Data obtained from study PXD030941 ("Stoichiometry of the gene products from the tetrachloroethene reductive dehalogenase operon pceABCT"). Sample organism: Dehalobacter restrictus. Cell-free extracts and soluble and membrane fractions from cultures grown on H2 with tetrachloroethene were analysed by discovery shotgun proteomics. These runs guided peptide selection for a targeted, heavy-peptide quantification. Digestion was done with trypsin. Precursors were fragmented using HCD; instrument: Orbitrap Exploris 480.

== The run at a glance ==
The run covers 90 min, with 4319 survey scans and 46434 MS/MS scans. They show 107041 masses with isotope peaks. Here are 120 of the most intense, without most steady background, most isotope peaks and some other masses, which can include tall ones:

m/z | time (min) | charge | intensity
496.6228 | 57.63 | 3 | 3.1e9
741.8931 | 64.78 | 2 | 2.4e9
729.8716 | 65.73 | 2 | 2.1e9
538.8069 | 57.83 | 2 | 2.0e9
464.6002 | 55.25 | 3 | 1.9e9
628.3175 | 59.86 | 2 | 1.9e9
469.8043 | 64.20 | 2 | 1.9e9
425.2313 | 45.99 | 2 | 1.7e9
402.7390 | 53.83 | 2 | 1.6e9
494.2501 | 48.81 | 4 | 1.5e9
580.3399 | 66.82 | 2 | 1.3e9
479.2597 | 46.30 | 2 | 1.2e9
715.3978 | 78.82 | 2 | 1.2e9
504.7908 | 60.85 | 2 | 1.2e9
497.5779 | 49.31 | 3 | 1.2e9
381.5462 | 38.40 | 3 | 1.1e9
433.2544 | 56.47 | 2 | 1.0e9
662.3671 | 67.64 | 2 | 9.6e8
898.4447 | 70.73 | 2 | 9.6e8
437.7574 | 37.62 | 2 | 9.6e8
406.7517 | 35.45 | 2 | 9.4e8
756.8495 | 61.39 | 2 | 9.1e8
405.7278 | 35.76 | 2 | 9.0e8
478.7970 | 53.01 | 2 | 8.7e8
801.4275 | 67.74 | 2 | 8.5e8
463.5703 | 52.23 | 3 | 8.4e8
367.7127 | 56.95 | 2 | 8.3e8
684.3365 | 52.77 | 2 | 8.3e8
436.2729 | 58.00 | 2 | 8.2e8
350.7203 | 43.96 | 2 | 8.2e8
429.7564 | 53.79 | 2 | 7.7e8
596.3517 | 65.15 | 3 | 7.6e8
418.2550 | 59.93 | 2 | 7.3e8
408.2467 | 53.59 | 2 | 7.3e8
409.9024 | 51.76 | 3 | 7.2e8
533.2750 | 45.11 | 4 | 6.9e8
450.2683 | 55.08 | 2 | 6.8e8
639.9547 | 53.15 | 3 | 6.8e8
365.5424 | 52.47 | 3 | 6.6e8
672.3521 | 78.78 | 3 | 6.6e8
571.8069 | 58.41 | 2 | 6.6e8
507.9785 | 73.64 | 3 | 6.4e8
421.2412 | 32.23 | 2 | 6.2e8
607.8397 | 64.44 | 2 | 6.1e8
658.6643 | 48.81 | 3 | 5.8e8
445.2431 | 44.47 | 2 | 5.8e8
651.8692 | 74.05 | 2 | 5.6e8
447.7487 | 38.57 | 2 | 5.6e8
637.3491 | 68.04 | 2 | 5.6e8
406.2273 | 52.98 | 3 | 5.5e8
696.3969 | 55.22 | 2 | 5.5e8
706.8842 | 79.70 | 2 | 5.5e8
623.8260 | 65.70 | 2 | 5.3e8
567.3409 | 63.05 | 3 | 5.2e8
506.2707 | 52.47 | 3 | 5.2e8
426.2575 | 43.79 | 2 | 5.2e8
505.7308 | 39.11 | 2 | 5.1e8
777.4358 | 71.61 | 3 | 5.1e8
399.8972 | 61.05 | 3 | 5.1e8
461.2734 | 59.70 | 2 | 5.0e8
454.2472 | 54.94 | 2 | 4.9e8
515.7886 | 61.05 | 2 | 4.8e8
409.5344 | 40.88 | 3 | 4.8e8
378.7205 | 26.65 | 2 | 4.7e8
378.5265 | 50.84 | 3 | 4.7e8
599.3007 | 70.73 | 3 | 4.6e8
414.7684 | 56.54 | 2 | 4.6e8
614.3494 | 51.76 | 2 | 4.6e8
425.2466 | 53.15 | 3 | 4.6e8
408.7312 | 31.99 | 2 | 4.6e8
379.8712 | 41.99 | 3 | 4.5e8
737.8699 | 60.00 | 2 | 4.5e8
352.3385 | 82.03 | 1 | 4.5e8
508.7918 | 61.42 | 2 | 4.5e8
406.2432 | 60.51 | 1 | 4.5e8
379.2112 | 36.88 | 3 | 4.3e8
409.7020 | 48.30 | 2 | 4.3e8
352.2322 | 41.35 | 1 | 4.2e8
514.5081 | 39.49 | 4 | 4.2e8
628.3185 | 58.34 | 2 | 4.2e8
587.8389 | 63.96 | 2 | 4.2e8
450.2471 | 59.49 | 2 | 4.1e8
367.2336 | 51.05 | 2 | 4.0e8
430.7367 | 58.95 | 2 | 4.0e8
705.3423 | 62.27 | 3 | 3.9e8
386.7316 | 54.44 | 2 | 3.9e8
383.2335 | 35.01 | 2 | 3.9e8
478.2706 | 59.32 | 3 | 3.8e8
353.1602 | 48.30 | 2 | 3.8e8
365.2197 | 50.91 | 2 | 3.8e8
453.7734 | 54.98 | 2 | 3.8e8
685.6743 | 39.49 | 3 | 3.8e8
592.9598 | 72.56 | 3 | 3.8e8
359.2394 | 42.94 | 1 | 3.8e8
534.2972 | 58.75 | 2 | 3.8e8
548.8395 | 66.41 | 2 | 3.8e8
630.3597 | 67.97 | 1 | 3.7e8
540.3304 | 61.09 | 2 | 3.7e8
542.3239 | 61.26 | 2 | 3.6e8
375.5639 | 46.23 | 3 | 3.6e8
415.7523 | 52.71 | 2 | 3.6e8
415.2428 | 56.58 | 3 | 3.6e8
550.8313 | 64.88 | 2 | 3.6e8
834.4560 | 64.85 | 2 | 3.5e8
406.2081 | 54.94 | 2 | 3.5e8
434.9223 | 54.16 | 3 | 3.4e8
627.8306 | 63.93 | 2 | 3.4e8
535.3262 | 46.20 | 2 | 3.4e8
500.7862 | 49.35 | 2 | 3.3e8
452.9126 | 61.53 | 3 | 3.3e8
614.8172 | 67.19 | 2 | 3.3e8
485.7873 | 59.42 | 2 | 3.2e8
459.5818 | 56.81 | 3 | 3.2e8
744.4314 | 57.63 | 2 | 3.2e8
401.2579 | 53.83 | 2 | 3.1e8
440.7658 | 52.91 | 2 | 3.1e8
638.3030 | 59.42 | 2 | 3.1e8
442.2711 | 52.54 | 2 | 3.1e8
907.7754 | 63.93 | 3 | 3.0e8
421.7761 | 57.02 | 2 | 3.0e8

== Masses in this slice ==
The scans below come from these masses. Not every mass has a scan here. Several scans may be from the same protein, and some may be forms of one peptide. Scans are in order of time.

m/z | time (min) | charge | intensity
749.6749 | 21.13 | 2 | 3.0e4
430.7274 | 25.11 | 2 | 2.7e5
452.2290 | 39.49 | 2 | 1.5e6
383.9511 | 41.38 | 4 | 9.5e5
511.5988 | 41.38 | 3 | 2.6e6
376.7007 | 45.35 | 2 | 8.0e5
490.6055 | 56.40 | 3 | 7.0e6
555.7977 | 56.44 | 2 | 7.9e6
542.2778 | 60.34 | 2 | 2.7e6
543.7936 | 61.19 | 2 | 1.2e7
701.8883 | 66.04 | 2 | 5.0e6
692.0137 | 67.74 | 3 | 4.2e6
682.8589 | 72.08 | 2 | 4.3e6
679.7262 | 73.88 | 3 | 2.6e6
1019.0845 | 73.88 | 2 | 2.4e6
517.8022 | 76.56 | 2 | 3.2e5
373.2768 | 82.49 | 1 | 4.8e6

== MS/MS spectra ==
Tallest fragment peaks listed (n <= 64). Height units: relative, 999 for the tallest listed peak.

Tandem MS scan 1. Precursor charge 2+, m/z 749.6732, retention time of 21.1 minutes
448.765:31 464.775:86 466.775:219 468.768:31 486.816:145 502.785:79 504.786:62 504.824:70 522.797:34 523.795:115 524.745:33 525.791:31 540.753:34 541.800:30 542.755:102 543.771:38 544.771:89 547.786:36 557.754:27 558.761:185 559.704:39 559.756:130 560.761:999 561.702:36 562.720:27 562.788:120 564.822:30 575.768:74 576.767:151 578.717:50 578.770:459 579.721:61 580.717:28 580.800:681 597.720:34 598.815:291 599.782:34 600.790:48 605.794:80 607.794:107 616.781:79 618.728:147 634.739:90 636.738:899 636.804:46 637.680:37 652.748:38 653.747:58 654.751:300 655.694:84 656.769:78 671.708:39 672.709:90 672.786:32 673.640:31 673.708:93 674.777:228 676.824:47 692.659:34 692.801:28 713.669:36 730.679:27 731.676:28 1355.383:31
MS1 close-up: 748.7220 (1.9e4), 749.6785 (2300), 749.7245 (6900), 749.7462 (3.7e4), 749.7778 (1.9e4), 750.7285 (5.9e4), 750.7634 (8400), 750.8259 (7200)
Fragment assignments: no assignments
Top candidate: unknown

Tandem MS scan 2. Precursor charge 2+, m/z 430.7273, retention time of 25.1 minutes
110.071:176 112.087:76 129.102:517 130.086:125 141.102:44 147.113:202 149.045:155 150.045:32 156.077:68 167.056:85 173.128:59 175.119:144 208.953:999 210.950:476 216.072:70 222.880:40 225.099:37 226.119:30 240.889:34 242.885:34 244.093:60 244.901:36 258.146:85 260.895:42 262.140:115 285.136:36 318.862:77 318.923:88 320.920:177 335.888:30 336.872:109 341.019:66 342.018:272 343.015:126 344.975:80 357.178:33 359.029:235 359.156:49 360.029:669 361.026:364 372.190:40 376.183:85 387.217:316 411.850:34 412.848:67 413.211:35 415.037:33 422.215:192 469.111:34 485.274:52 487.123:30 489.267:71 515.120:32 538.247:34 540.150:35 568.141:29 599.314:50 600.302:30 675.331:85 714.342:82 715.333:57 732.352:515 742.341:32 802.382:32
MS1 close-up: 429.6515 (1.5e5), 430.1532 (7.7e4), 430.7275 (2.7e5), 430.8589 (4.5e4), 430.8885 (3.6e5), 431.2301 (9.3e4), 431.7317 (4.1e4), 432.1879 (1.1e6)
Fragment assignments: [(147.113, "y1"), (262.140, "y2"), (376.183, "y3"), (489.267, "y4"), (675.331, "y6"), (732.352, "y7"), (372.190, "b4"), (485.274, "b5"), (599.314, "b6"), (714.342, "b7"), (129.102, "y1-H2O"), (130.086, "y1-NH3"), (359.156, "y3-NH3"), (600.302, "y5-H2O"), (226.119, "b3-NH3"), (422.215, "p-NH3(2+)"), (244.093, "int(GGE)"), (357.178, "int(ELN)")]
Top candidate: KGGELNDK (prob. 0.99)

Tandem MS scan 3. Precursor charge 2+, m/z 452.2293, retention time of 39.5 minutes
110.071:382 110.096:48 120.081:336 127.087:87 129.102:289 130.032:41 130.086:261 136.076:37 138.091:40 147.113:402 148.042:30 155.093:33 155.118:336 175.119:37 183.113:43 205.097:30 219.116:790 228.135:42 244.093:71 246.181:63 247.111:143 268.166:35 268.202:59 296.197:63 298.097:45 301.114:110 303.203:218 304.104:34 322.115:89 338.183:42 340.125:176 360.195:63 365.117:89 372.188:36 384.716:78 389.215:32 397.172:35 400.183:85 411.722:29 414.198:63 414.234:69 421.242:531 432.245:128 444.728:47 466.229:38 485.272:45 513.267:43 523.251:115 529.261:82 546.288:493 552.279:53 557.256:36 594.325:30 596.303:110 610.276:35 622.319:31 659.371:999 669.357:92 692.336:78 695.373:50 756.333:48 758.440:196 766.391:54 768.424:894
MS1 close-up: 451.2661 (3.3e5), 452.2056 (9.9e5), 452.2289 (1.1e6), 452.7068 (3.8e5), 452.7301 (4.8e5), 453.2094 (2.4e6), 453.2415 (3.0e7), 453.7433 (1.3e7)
Fragment assignments: [(147.113, "y1"), (766.391, "y7"), (298.097, "b2"), (610.276, "b6"), (129.102, "y1-H2O"), (130.086, "y1-NH3"), (110.071, "imm H"), (120.081, "imm F")]
Top candidate: HC(+57.02)IAAGFK (prob. 0.98)

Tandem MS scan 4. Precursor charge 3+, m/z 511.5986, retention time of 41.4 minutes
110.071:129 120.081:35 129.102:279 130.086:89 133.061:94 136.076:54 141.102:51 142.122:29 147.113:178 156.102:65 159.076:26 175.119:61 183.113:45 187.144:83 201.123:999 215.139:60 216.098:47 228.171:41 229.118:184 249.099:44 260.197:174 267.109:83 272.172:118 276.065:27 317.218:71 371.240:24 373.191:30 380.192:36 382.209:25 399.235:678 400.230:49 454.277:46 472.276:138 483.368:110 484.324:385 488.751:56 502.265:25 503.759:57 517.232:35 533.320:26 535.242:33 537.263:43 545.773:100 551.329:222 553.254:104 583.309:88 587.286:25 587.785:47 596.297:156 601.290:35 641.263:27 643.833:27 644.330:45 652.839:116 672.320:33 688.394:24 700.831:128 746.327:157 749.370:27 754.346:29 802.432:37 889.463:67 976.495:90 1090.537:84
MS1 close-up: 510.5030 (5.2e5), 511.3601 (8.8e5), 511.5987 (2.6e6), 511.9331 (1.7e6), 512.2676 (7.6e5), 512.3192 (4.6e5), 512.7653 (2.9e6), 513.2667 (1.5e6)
Fragment assignments: [(147.113, "y1"), (260.197, "y2"), (317.218, "y3"), (454.277, "y4"), (551.329, "y5"), (688.394, "y6"), (802.432, "y7"), (889.463, "y8"), (976.495, "y9"), (488.751, "y9(2+)"), (1090.537, "y10"), (545.773, "y10(2+)"), (596.297, "y11(2+)"), (652.839, "y12(2+)"), (229.118, "b2"), (644.330, "b6"), (129.102, "y1-H2O"), (130.086, "y1-NH3"), (537.263, "y10-NH3(2+)"), (587.286, "y11-H2O(2+)"), (587.785, "y11-NH3(2+)"), (643.833, "y12-H2O(2+)"), (201.123, "a2"), (187.144, "int(LT-CO)"), (215.139, "int(LT)"), (216.098, "int(TN)"), (110.071, "imm H")]
Top candidate: DILTNSSNHPHGIK (prob. 0.99)

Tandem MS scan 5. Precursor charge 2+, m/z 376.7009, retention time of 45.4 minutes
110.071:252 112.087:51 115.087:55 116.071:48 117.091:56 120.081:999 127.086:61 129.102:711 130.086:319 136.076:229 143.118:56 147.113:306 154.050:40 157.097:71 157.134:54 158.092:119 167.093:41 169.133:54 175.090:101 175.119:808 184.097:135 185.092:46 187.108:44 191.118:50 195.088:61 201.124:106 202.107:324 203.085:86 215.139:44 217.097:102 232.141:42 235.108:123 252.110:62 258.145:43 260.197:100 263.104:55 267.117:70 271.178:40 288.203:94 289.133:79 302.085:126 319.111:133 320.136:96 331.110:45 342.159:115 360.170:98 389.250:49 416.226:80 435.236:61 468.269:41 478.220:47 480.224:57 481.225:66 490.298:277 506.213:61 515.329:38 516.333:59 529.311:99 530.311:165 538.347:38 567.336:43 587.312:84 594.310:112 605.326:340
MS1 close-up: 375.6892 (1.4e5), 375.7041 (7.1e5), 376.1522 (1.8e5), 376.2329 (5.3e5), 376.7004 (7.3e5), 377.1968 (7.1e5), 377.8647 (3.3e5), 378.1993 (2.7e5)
Fragment assignments: no assignments
Top candidate: unassigned

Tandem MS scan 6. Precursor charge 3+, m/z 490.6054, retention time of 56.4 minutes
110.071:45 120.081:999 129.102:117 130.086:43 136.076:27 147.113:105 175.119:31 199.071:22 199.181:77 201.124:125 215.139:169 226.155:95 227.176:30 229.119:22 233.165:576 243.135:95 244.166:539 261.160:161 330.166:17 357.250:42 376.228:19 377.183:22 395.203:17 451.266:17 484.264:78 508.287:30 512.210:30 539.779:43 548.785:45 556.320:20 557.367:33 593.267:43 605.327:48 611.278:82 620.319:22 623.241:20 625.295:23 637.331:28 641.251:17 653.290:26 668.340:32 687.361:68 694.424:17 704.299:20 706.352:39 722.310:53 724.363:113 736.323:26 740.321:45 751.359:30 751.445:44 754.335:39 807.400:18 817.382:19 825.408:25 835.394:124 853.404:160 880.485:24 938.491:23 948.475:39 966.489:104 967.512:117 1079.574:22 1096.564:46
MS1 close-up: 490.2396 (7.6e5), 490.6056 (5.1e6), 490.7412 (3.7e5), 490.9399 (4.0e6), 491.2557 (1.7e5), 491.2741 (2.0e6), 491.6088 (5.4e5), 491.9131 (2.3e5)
Fragment assignments: [(147.113, "y1"), (244.166, "y2"), (357.250, "y3"), (557.367, "y5"), (694.424, "y6"), (751.445, "y7"), (376.228, "y7(2+)"), (880.485, "y8"), (967.512, "y9"), (484.264, "y9(2+)"), (1096.564, "y10"), (548.785, "y10(2+)"), (605.327, "y11(2+)"), (261.160, "b2"), (129.102, "y1-H2O"), (130.086, "y1-NH3"), (226.155, "y2-H2O"), (539.779, "y10-H2O(2+)"), (233.165, "a2"), (199.181, "int(LL-CO)"), (201.124, "int(TV)"), (215.139, "int(LE-CO)"), (227.176, "int(LL)"), (243.135, "int(LE)"), (330.166, "int(LES)"), (395.203, "int(GHTV)"), (451.266, "int(HTVI)"), (110.071, "imm H"), (120.081, "imm F")]
Top candidate: FLLESEGHTVIPK (prob. 0.99)

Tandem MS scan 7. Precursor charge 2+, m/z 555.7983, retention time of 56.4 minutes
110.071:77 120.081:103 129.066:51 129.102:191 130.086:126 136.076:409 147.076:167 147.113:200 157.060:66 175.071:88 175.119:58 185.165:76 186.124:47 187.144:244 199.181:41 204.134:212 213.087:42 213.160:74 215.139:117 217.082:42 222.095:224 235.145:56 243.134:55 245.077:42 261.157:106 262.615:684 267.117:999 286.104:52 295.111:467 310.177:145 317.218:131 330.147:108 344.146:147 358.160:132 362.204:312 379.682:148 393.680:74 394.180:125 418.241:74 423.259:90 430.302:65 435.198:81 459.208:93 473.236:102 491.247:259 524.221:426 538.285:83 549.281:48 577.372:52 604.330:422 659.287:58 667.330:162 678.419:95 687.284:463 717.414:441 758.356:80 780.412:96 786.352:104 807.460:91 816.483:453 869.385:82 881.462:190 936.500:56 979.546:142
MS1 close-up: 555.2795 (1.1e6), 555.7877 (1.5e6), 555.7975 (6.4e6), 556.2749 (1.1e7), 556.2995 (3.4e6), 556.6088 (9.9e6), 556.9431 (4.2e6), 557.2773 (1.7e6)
Fragment assignments: [(147.113, "y1"), (204.134, "y2"), (261.157, "y3"), (362.204, "y4"), (491.247, "y5"), (604.330, "y6"), (717.414, "y7"), (816.483, "y8"), (979.546, "y9"), (295.111, "b2"), (394.180, "b3"), (129.102, "y1-H2O"), (130.086, "y1-NH3"), (186.124, "y2-H2O"), (473.236, "y5-H2O"), (267.117, "a2"), (185.165, "int(VI-CO)"), (213.160, "int(VI)"), (215.139, "int(IE-CO)"), (243.134, "int(IE)"), (136.076, "imm Y")]
Top candidate: MYVIIETGGK (prob. 0.99)
Likely interfering peptide: HRDDYVTLEDLYK/3 at m/z 556.27, with y2 310.177, y3 423.259, b4 524.221, y4 538.285, y5 667.330, b5 687.284, y6 780.412, b6 786.352, y7 881.462

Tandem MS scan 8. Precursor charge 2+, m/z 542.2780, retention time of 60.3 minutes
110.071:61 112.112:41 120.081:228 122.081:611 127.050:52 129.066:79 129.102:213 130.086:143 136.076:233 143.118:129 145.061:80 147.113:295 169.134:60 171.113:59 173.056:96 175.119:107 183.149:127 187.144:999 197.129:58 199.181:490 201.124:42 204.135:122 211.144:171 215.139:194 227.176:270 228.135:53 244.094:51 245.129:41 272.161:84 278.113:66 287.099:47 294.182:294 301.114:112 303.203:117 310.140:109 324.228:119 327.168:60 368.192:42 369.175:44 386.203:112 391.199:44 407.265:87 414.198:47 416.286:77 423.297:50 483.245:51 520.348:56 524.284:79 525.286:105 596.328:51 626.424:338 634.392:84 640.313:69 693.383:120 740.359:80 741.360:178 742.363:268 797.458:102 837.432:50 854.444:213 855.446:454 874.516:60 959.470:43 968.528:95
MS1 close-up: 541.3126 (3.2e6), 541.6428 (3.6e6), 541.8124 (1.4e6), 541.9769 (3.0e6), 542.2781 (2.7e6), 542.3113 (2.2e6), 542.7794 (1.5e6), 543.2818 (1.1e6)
Fragment assignments: [(147.113, "y1"), (294.182, "y2"), (407.265, "y3"), (520.348, "y4"), (634.392, "y5"), (797.458, "y6"), (968.528, "y8"), (173.056, "b2"), (287.099, "b3"), (129.102, "y1-H2O"), (130.086, "y1-NH3"), (145.061, "a2"), (391.199, "int(YNL)"), (120.081, "imm F"), (136.076, "imm Y")]
Top candidate: DGNYNLIFK (prob. 0.99)

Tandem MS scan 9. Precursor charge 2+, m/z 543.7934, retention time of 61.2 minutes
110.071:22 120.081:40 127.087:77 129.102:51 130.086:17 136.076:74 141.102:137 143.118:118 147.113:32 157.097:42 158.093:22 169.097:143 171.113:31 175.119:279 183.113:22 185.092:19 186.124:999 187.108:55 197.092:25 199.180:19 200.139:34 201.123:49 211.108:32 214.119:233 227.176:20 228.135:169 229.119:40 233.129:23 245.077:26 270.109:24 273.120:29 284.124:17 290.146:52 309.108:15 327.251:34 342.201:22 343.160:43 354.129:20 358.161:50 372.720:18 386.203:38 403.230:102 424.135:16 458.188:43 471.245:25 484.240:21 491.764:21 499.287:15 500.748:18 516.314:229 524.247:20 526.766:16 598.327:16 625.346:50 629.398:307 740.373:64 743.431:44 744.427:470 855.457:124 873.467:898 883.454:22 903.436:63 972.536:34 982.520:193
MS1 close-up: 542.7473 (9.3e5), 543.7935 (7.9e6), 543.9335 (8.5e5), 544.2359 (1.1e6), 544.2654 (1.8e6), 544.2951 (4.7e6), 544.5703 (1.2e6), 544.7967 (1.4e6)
Fragment assignments: [(175.119, "y1"), (290.146, "y2"), (403.230, "y3"), (516.314, "y4"), (629.398, "y5"), (744.427, "y6"), (372.720, "y6(2+)"), (873.467, "y7"), (972.536, "y8"), (214.119, "b2"), (343.160, "b3"), (458.188, "b4"), (158.093, "y1-NH3"), (273.120, "y2-NH3"), (386.203, "y3-NH3"), (499.287, "y4-NH3"), (855.457, "y7-H2O"), (197.092, "b2-NH3"), (186.124, "a2"), (199.180, "int(IL-CO)"), (201.123, "int(VE-CO)"), (211.108, "int(VE-H2O)"), (227.176, "int(IL)"), (229.119, "int(VE)"), (245.077, "int(ED)"), (342.201, "int(DIL)"), (358.161, "int(EDI)"), (471.245, "int(EDIL)")]
Top candidate: NVEDILLDR (prob. 0.99)

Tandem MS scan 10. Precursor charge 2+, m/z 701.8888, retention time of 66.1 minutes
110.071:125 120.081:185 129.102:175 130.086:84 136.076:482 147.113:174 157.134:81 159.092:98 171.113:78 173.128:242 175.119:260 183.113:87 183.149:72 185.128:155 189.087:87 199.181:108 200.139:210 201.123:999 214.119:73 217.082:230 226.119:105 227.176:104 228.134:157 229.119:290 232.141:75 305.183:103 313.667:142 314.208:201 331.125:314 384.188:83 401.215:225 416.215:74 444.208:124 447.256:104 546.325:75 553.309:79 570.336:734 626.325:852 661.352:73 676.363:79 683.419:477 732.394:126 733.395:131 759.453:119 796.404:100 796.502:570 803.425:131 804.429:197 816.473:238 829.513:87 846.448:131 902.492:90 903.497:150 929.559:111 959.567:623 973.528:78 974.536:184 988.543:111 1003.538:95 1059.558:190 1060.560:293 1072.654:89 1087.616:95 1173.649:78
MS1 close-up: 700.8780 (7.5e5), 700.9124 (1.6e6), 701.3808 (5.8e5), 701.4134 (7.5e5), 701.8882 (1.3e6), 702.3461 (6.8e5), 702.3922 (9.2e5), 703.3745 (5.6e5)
Fragment assignments: [(175.119, "y1"), (232.141, "y2"), (570.336, "y5"), (683.419, "y6"), (796.502, "y7"), (959.567, "y8"), (1072.654, "y9"), (217.082, "b2"), (331.125, "b3"), (444.208, "b4"), (553.309, "y5-NH3"), (189.087, "a2"), (416.215, "a4"), (136.076, "imm Y")]
Top candidate: SENLYLLPLQGR (prob. 0.99)
Likely interfering peptide: DIIGGVNWVNSVK/2 at m/z 700.88, with y1 147.113, b2 229.119, y4 447.256, y5 546.325, y7 846.448, y10 1059.558

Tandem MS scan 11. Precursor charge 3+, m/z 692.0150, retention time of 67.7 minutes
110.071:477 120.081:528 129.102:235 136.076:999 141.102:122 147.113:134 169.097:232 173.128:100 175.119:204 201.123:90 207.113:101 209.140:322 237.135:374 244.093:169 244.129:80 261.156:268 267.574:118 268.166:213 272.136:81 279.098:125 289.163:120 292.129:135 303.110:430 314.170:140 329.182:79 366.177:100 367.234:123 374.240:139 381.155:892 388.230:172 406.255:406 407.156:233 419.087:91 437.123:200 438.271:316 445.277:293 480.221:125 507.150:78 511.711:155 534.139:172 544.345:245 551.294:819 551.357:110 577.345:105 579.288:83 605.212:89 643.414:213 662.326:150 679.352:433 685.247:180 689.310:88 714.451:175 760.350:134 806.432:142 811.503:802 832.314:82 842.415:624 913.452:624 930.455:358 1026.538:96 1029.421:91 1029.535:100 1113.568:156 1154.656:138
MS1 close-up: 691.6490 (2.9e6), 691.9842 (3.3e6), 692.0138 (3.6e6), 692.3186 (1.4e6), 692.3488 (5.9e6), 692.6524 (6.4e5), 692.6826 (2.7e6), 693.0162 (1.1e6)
Fragment assignments: no assignments
Top candidate: unassigned
Part of the spectrum fits: YDQYDFQSLAYQYVNR/3 at m/z 691.65, with y1 175.119, b2 279.098, y2 289.163, y3 388.230, b3 407.156, y4 551.294, y5 679.352, b5 685.247, b6 832.314, y6 842.415, y7 913.452, y8 1026.538, y9 1113.568

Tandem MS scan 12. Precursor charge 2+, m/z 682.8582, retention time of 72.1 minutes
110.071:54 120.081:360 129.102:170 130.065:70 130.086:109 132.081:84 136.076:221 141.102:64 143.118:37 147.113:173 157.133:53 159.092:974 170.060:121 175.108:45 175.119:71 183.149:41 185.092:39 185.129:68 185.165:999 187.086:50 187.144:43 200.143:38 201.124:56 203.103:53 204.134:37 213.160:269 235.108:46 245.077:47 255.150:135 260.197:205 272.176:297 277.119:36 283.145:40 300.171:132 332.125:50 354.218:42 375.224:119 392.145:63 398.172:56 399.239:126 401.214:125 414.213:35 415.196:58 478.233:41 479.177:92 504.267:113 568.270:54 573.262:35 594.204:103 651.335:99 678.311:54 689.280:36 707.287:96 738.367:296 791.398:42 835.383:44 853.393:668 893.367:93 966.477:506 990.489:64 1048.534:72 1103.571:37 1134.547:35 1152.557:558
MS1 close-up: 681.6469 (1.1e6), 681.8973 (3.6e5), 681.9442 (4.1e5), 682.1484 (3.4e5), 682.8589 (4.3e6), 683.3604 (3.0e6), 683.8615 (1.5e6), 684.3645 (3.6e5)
Fragment assignments: [(147.113, "y1"), (260.197, "y2"), (375.224, "y3"), (504.267, "y4"), (651.335, "y5"), (738.367, "y6"), (853.393, "y7"), (966.477, "y8"), (1152.557, "y9"), (213.160, "b2"), (399.239, "b3"), (990.489, "b8"), (129.102, "y1-H2O"), (130.086, "y1-NH3"), (835.383, "y7-H2O"), (1134.547, "y9-H2O"), (568.270, "y9-NH3(2+)"), (185.165, "a2"), (235.108, "int(SF)"), (245.077, "int(ED)"), (272.176, "int(IW-CO)"), (277.119, "int(FE)"), (300.171, "int(IW)"), (392.145, "int(FED)"), (415.196, "int(WLD)"), (479.177, "int(DSFE)"), (120.081, "imm F"), (159.092, "imm W")]
Top candidate: VIWLDSFEDLK (prob. 0.99)

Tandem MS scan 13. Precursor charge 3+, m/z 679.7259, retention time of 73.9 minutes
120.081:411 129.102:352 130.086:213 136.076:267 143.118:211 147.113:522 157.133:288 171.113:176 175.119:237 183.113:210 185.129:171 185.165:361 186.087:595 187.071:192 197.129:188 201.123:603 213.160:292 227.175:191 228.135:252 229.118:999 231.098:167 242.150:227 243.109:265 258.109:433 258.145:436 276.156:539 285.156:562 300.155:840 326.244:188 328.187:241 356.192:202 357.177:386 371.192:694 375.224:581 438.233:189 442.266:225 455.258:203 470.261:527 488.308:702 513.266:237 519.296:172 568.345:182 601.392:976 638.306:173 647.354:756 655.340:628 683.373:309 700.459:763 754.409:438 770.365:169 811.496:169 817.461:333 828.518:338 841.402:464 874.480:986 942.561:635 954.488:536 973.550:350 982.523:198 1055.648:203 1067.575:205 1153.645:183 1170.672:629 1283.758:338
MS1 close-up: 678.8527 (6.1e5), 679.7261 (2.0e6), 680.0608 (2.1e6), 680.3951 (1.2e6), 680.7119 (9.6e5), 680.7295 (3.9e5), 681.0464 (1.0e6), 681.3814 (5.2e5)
Fragment assignments: [(147.113, "y1"), (276.156, "y2"), (375.224, "y3"), (488.308, "y4"), (601.392, "y5"), (700.459, "y6"), (828.518, "y7"), (942.561, "y8"), (1055.648, "y9"), (1170.672, "y10"), (1283.758, "y11"), (229.118, "b2"), (300.155, "b3"), (371.192, "b4"), (470.261, "b5"), (655.340, "b7"), (754.409, "b8"), (982.523, "b10"), (129.102, "y1-H2O"), (130.086, "y1-NH3"), (258.145, "y2-H2O"), (811.496, "y7-NH3"), (1153.645, "y10-NH3"), (201.123, "a2"), (442.266, "a5"), (143.118, "int(AV-CO)"), (171.113, "int(AV)"), (185.165, "int(VL-CO)"), (186.087, "int(GQ)"), (187.071, "int(DA)"), (213.160, "int(VL)"), (227.175, "int(LL)"), (228.135, "int(QV)"), (243.109, "int(NQ)"), (258.109, "int(DAA)"), (285.156, "int(VGQ)"), (326.244, "int(VLL)"), (328.187, "int(VLD)"), (356.192, "int(LNQ)"), (357.177, "int(DAAV)"), (455.258, "int(LNQV)")]
Top candidate: LDAAVGQVLDLNQVLLVEK (prob. 0.99)
Likely interfering peptide: ALGGEQVDAILVGGIGAGALMK/3 at m/z 680.71, with b2 185.129, b3 242.150, y5 519.296, y7 647.354, b8 770.365, y9 817.461, b9 841.402, y10 874.480, b10 954.488, y11 973.550, b11 1067.575

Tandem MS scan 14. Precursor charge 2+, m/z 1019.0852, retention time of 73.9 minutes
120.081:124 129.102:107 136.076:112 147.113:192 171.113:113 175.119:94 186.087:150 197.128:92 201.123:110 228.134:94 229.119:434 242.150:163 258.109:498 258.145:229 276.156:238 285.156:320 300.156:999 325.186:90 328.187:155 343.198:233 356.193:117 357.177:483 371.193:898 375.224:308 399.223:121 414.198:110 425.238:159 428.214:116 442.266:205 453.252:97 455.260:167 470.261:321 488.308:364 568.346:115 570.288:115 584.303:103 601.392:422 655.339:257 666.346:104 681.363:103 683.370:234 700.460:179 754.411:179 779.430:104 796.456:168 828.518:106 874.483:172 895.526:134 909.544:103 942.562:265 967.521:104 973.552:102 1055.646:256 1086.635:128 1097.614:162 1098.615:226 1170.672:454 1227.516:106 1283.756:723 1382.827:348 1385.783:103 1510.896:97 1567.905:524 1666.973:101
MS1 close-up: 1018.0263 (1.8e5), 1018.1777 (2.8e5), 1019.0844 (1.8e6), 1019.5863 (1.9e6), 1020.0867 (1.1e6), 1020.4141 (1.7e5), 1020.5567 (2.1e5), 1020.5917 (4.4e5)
The same neutral mass as scan 13, in a different charge state and at about the same time. Shared peaks include that scan's y4, y5, y6, y7, y8, y9, y10 and y11.
Fragment assignments: [(147.113, "y1"), (276.156, "y2"), (375.224, "y3"), (488.308, "y4"), (601.392, "y5"), (700.460, "y6"), (828.518, "y7"), (942.562, "y8"), (1055.646, "y9"), (1170.672, "y10"), (1283.756, "y11"), (1382.827, "y12"), (1510.896, "y13"), (1567.905, "y14"), (1666.973, "y15"), (229.119, "b2"), (300.156, "b3"), (371.193, "b4"), (470.261, "b5"), (655.339, "b7"), (754.411, "b8"), (129.102, "y1-H2O"), (258.145, "y2-H2O"), (201.123, "a2"), (343.198, "a4"), (442.266, "a5"), (171.113, "int(AV)"), (186.087, "int(GQ)"), (228.134, "int(QV)"), (242.150, "int(AAV)"), (258.109, "int(DAA)"), (285.156, "int(VGQ)"), (328.187, "int(VLD)"), (356.193, "int(LNQ)"), (357.177, "int(DAAV)"), (455.260, "int(LNQV)")]
Top candidate: LDAAVGQVLDLNQVLLVEK (prob. 0.99)

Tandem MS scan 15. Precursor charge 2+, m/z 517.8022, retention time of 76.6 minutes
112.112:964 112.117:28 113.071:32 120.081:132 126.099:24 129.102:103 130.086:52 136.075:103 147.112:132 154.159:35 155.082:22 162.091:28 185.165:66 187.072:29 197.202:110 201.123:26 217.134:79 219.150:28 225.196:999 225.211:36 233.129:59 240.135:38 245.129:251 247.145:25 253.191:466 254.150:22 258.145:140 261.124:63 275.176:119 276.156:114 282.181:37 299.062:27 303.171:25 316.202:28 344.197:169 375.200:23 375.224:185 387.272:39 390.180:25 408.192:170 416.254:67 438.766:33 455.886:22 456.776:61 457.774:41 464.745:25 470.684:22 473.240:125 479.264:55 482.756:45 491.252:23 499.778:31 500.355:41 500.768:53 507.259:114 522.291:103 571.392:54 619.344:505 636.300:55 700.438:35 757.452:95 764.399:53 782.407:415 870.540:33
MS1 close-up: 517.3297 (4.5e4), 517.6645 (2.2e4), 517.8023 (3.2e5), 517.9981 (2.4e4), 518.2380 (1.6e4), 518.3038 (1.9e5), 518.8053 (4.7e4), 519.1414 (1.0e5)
Fragment assignments: no assignments
Top candidate: unidentified

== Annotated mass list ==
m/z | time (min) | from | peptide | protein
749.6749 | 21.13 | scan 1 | no label | -
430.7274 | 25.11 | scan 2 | KGGELNDK | Methylated DNA-protein cysteine methyltransferase (A0A857DJX7)
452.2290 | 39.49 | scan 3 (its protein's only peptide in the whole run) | HC(+57.02)IAAGFK | Histidine kinase (A0A857DGS7) (rests on one peptide)
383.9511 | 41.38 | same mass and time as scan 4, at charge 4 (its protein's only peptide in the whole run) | DILTNSSNHPHGIK | YwbE family protein (A0A857DHS8) (rests on one peptide)
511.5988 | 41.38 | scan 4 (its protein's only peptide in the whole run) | DILTNSSNHPHGIK | YwbE family protein (A0A857DHS8) (rests on one peptide)
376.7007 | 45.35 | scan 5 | no label | -
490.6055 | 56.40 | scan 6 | FLLESEGHTVIPK | Methylated DNA-protein cysteine methyltransferase (A0A857DJX7)
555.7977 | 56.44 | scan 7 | MYVIIETGGK | rplU
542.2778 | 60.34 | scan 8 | DGNYNLIFK | Uncharacterized protein (A0A857DFE8)
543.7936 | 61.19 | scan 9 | NVEDILLDR | Plasmid stabilization protein (A0A857DGN7)
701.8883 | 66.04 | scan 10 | SENLYLLPLQGR | Plasmid stabilization protein (A0A857DGN7)
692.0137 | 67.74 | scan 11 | no label | -
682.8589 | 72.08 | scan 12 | VIWLDSFEDLK | Uncharacterized protein (A0A857DFE8)
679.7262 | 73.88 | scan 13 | LDAAVGQVLDLNQVLLVEK | rplU
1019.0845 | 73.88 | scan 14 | LDAAVGQVLDLNQVLLVEK | rplU
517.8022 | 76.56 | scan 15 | no label | -
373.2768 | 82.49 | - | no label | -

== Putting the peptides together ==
- Scans 2 and 6: 2 peptides of Methylated DNA-protein cysteine methyltransferase (GQ588_08535, A0A857DJX7). These scans cover residues 112-119 and 129-141 of its 157 residues.
- Scans 7, 13 and 14: 2 peptides of Large ribosomal subunit protein bL21 (rplU, A0A857DFP0). These scans cover residues 1-10 and 25-43 of its 103 residues.
- Scans 8 and 12: 2 peptides of Uncharacterized protein (GQ588_02125, A0A857DFE8). These scans cover residues 65-84 of its 307 residues.
- Scans 9 and 10: 2 peptides of Plasmid stabilization protein (GQ588_03555, A0A857DGN7). These scans cover residues 44-55 and 98-106 of its 109 residues.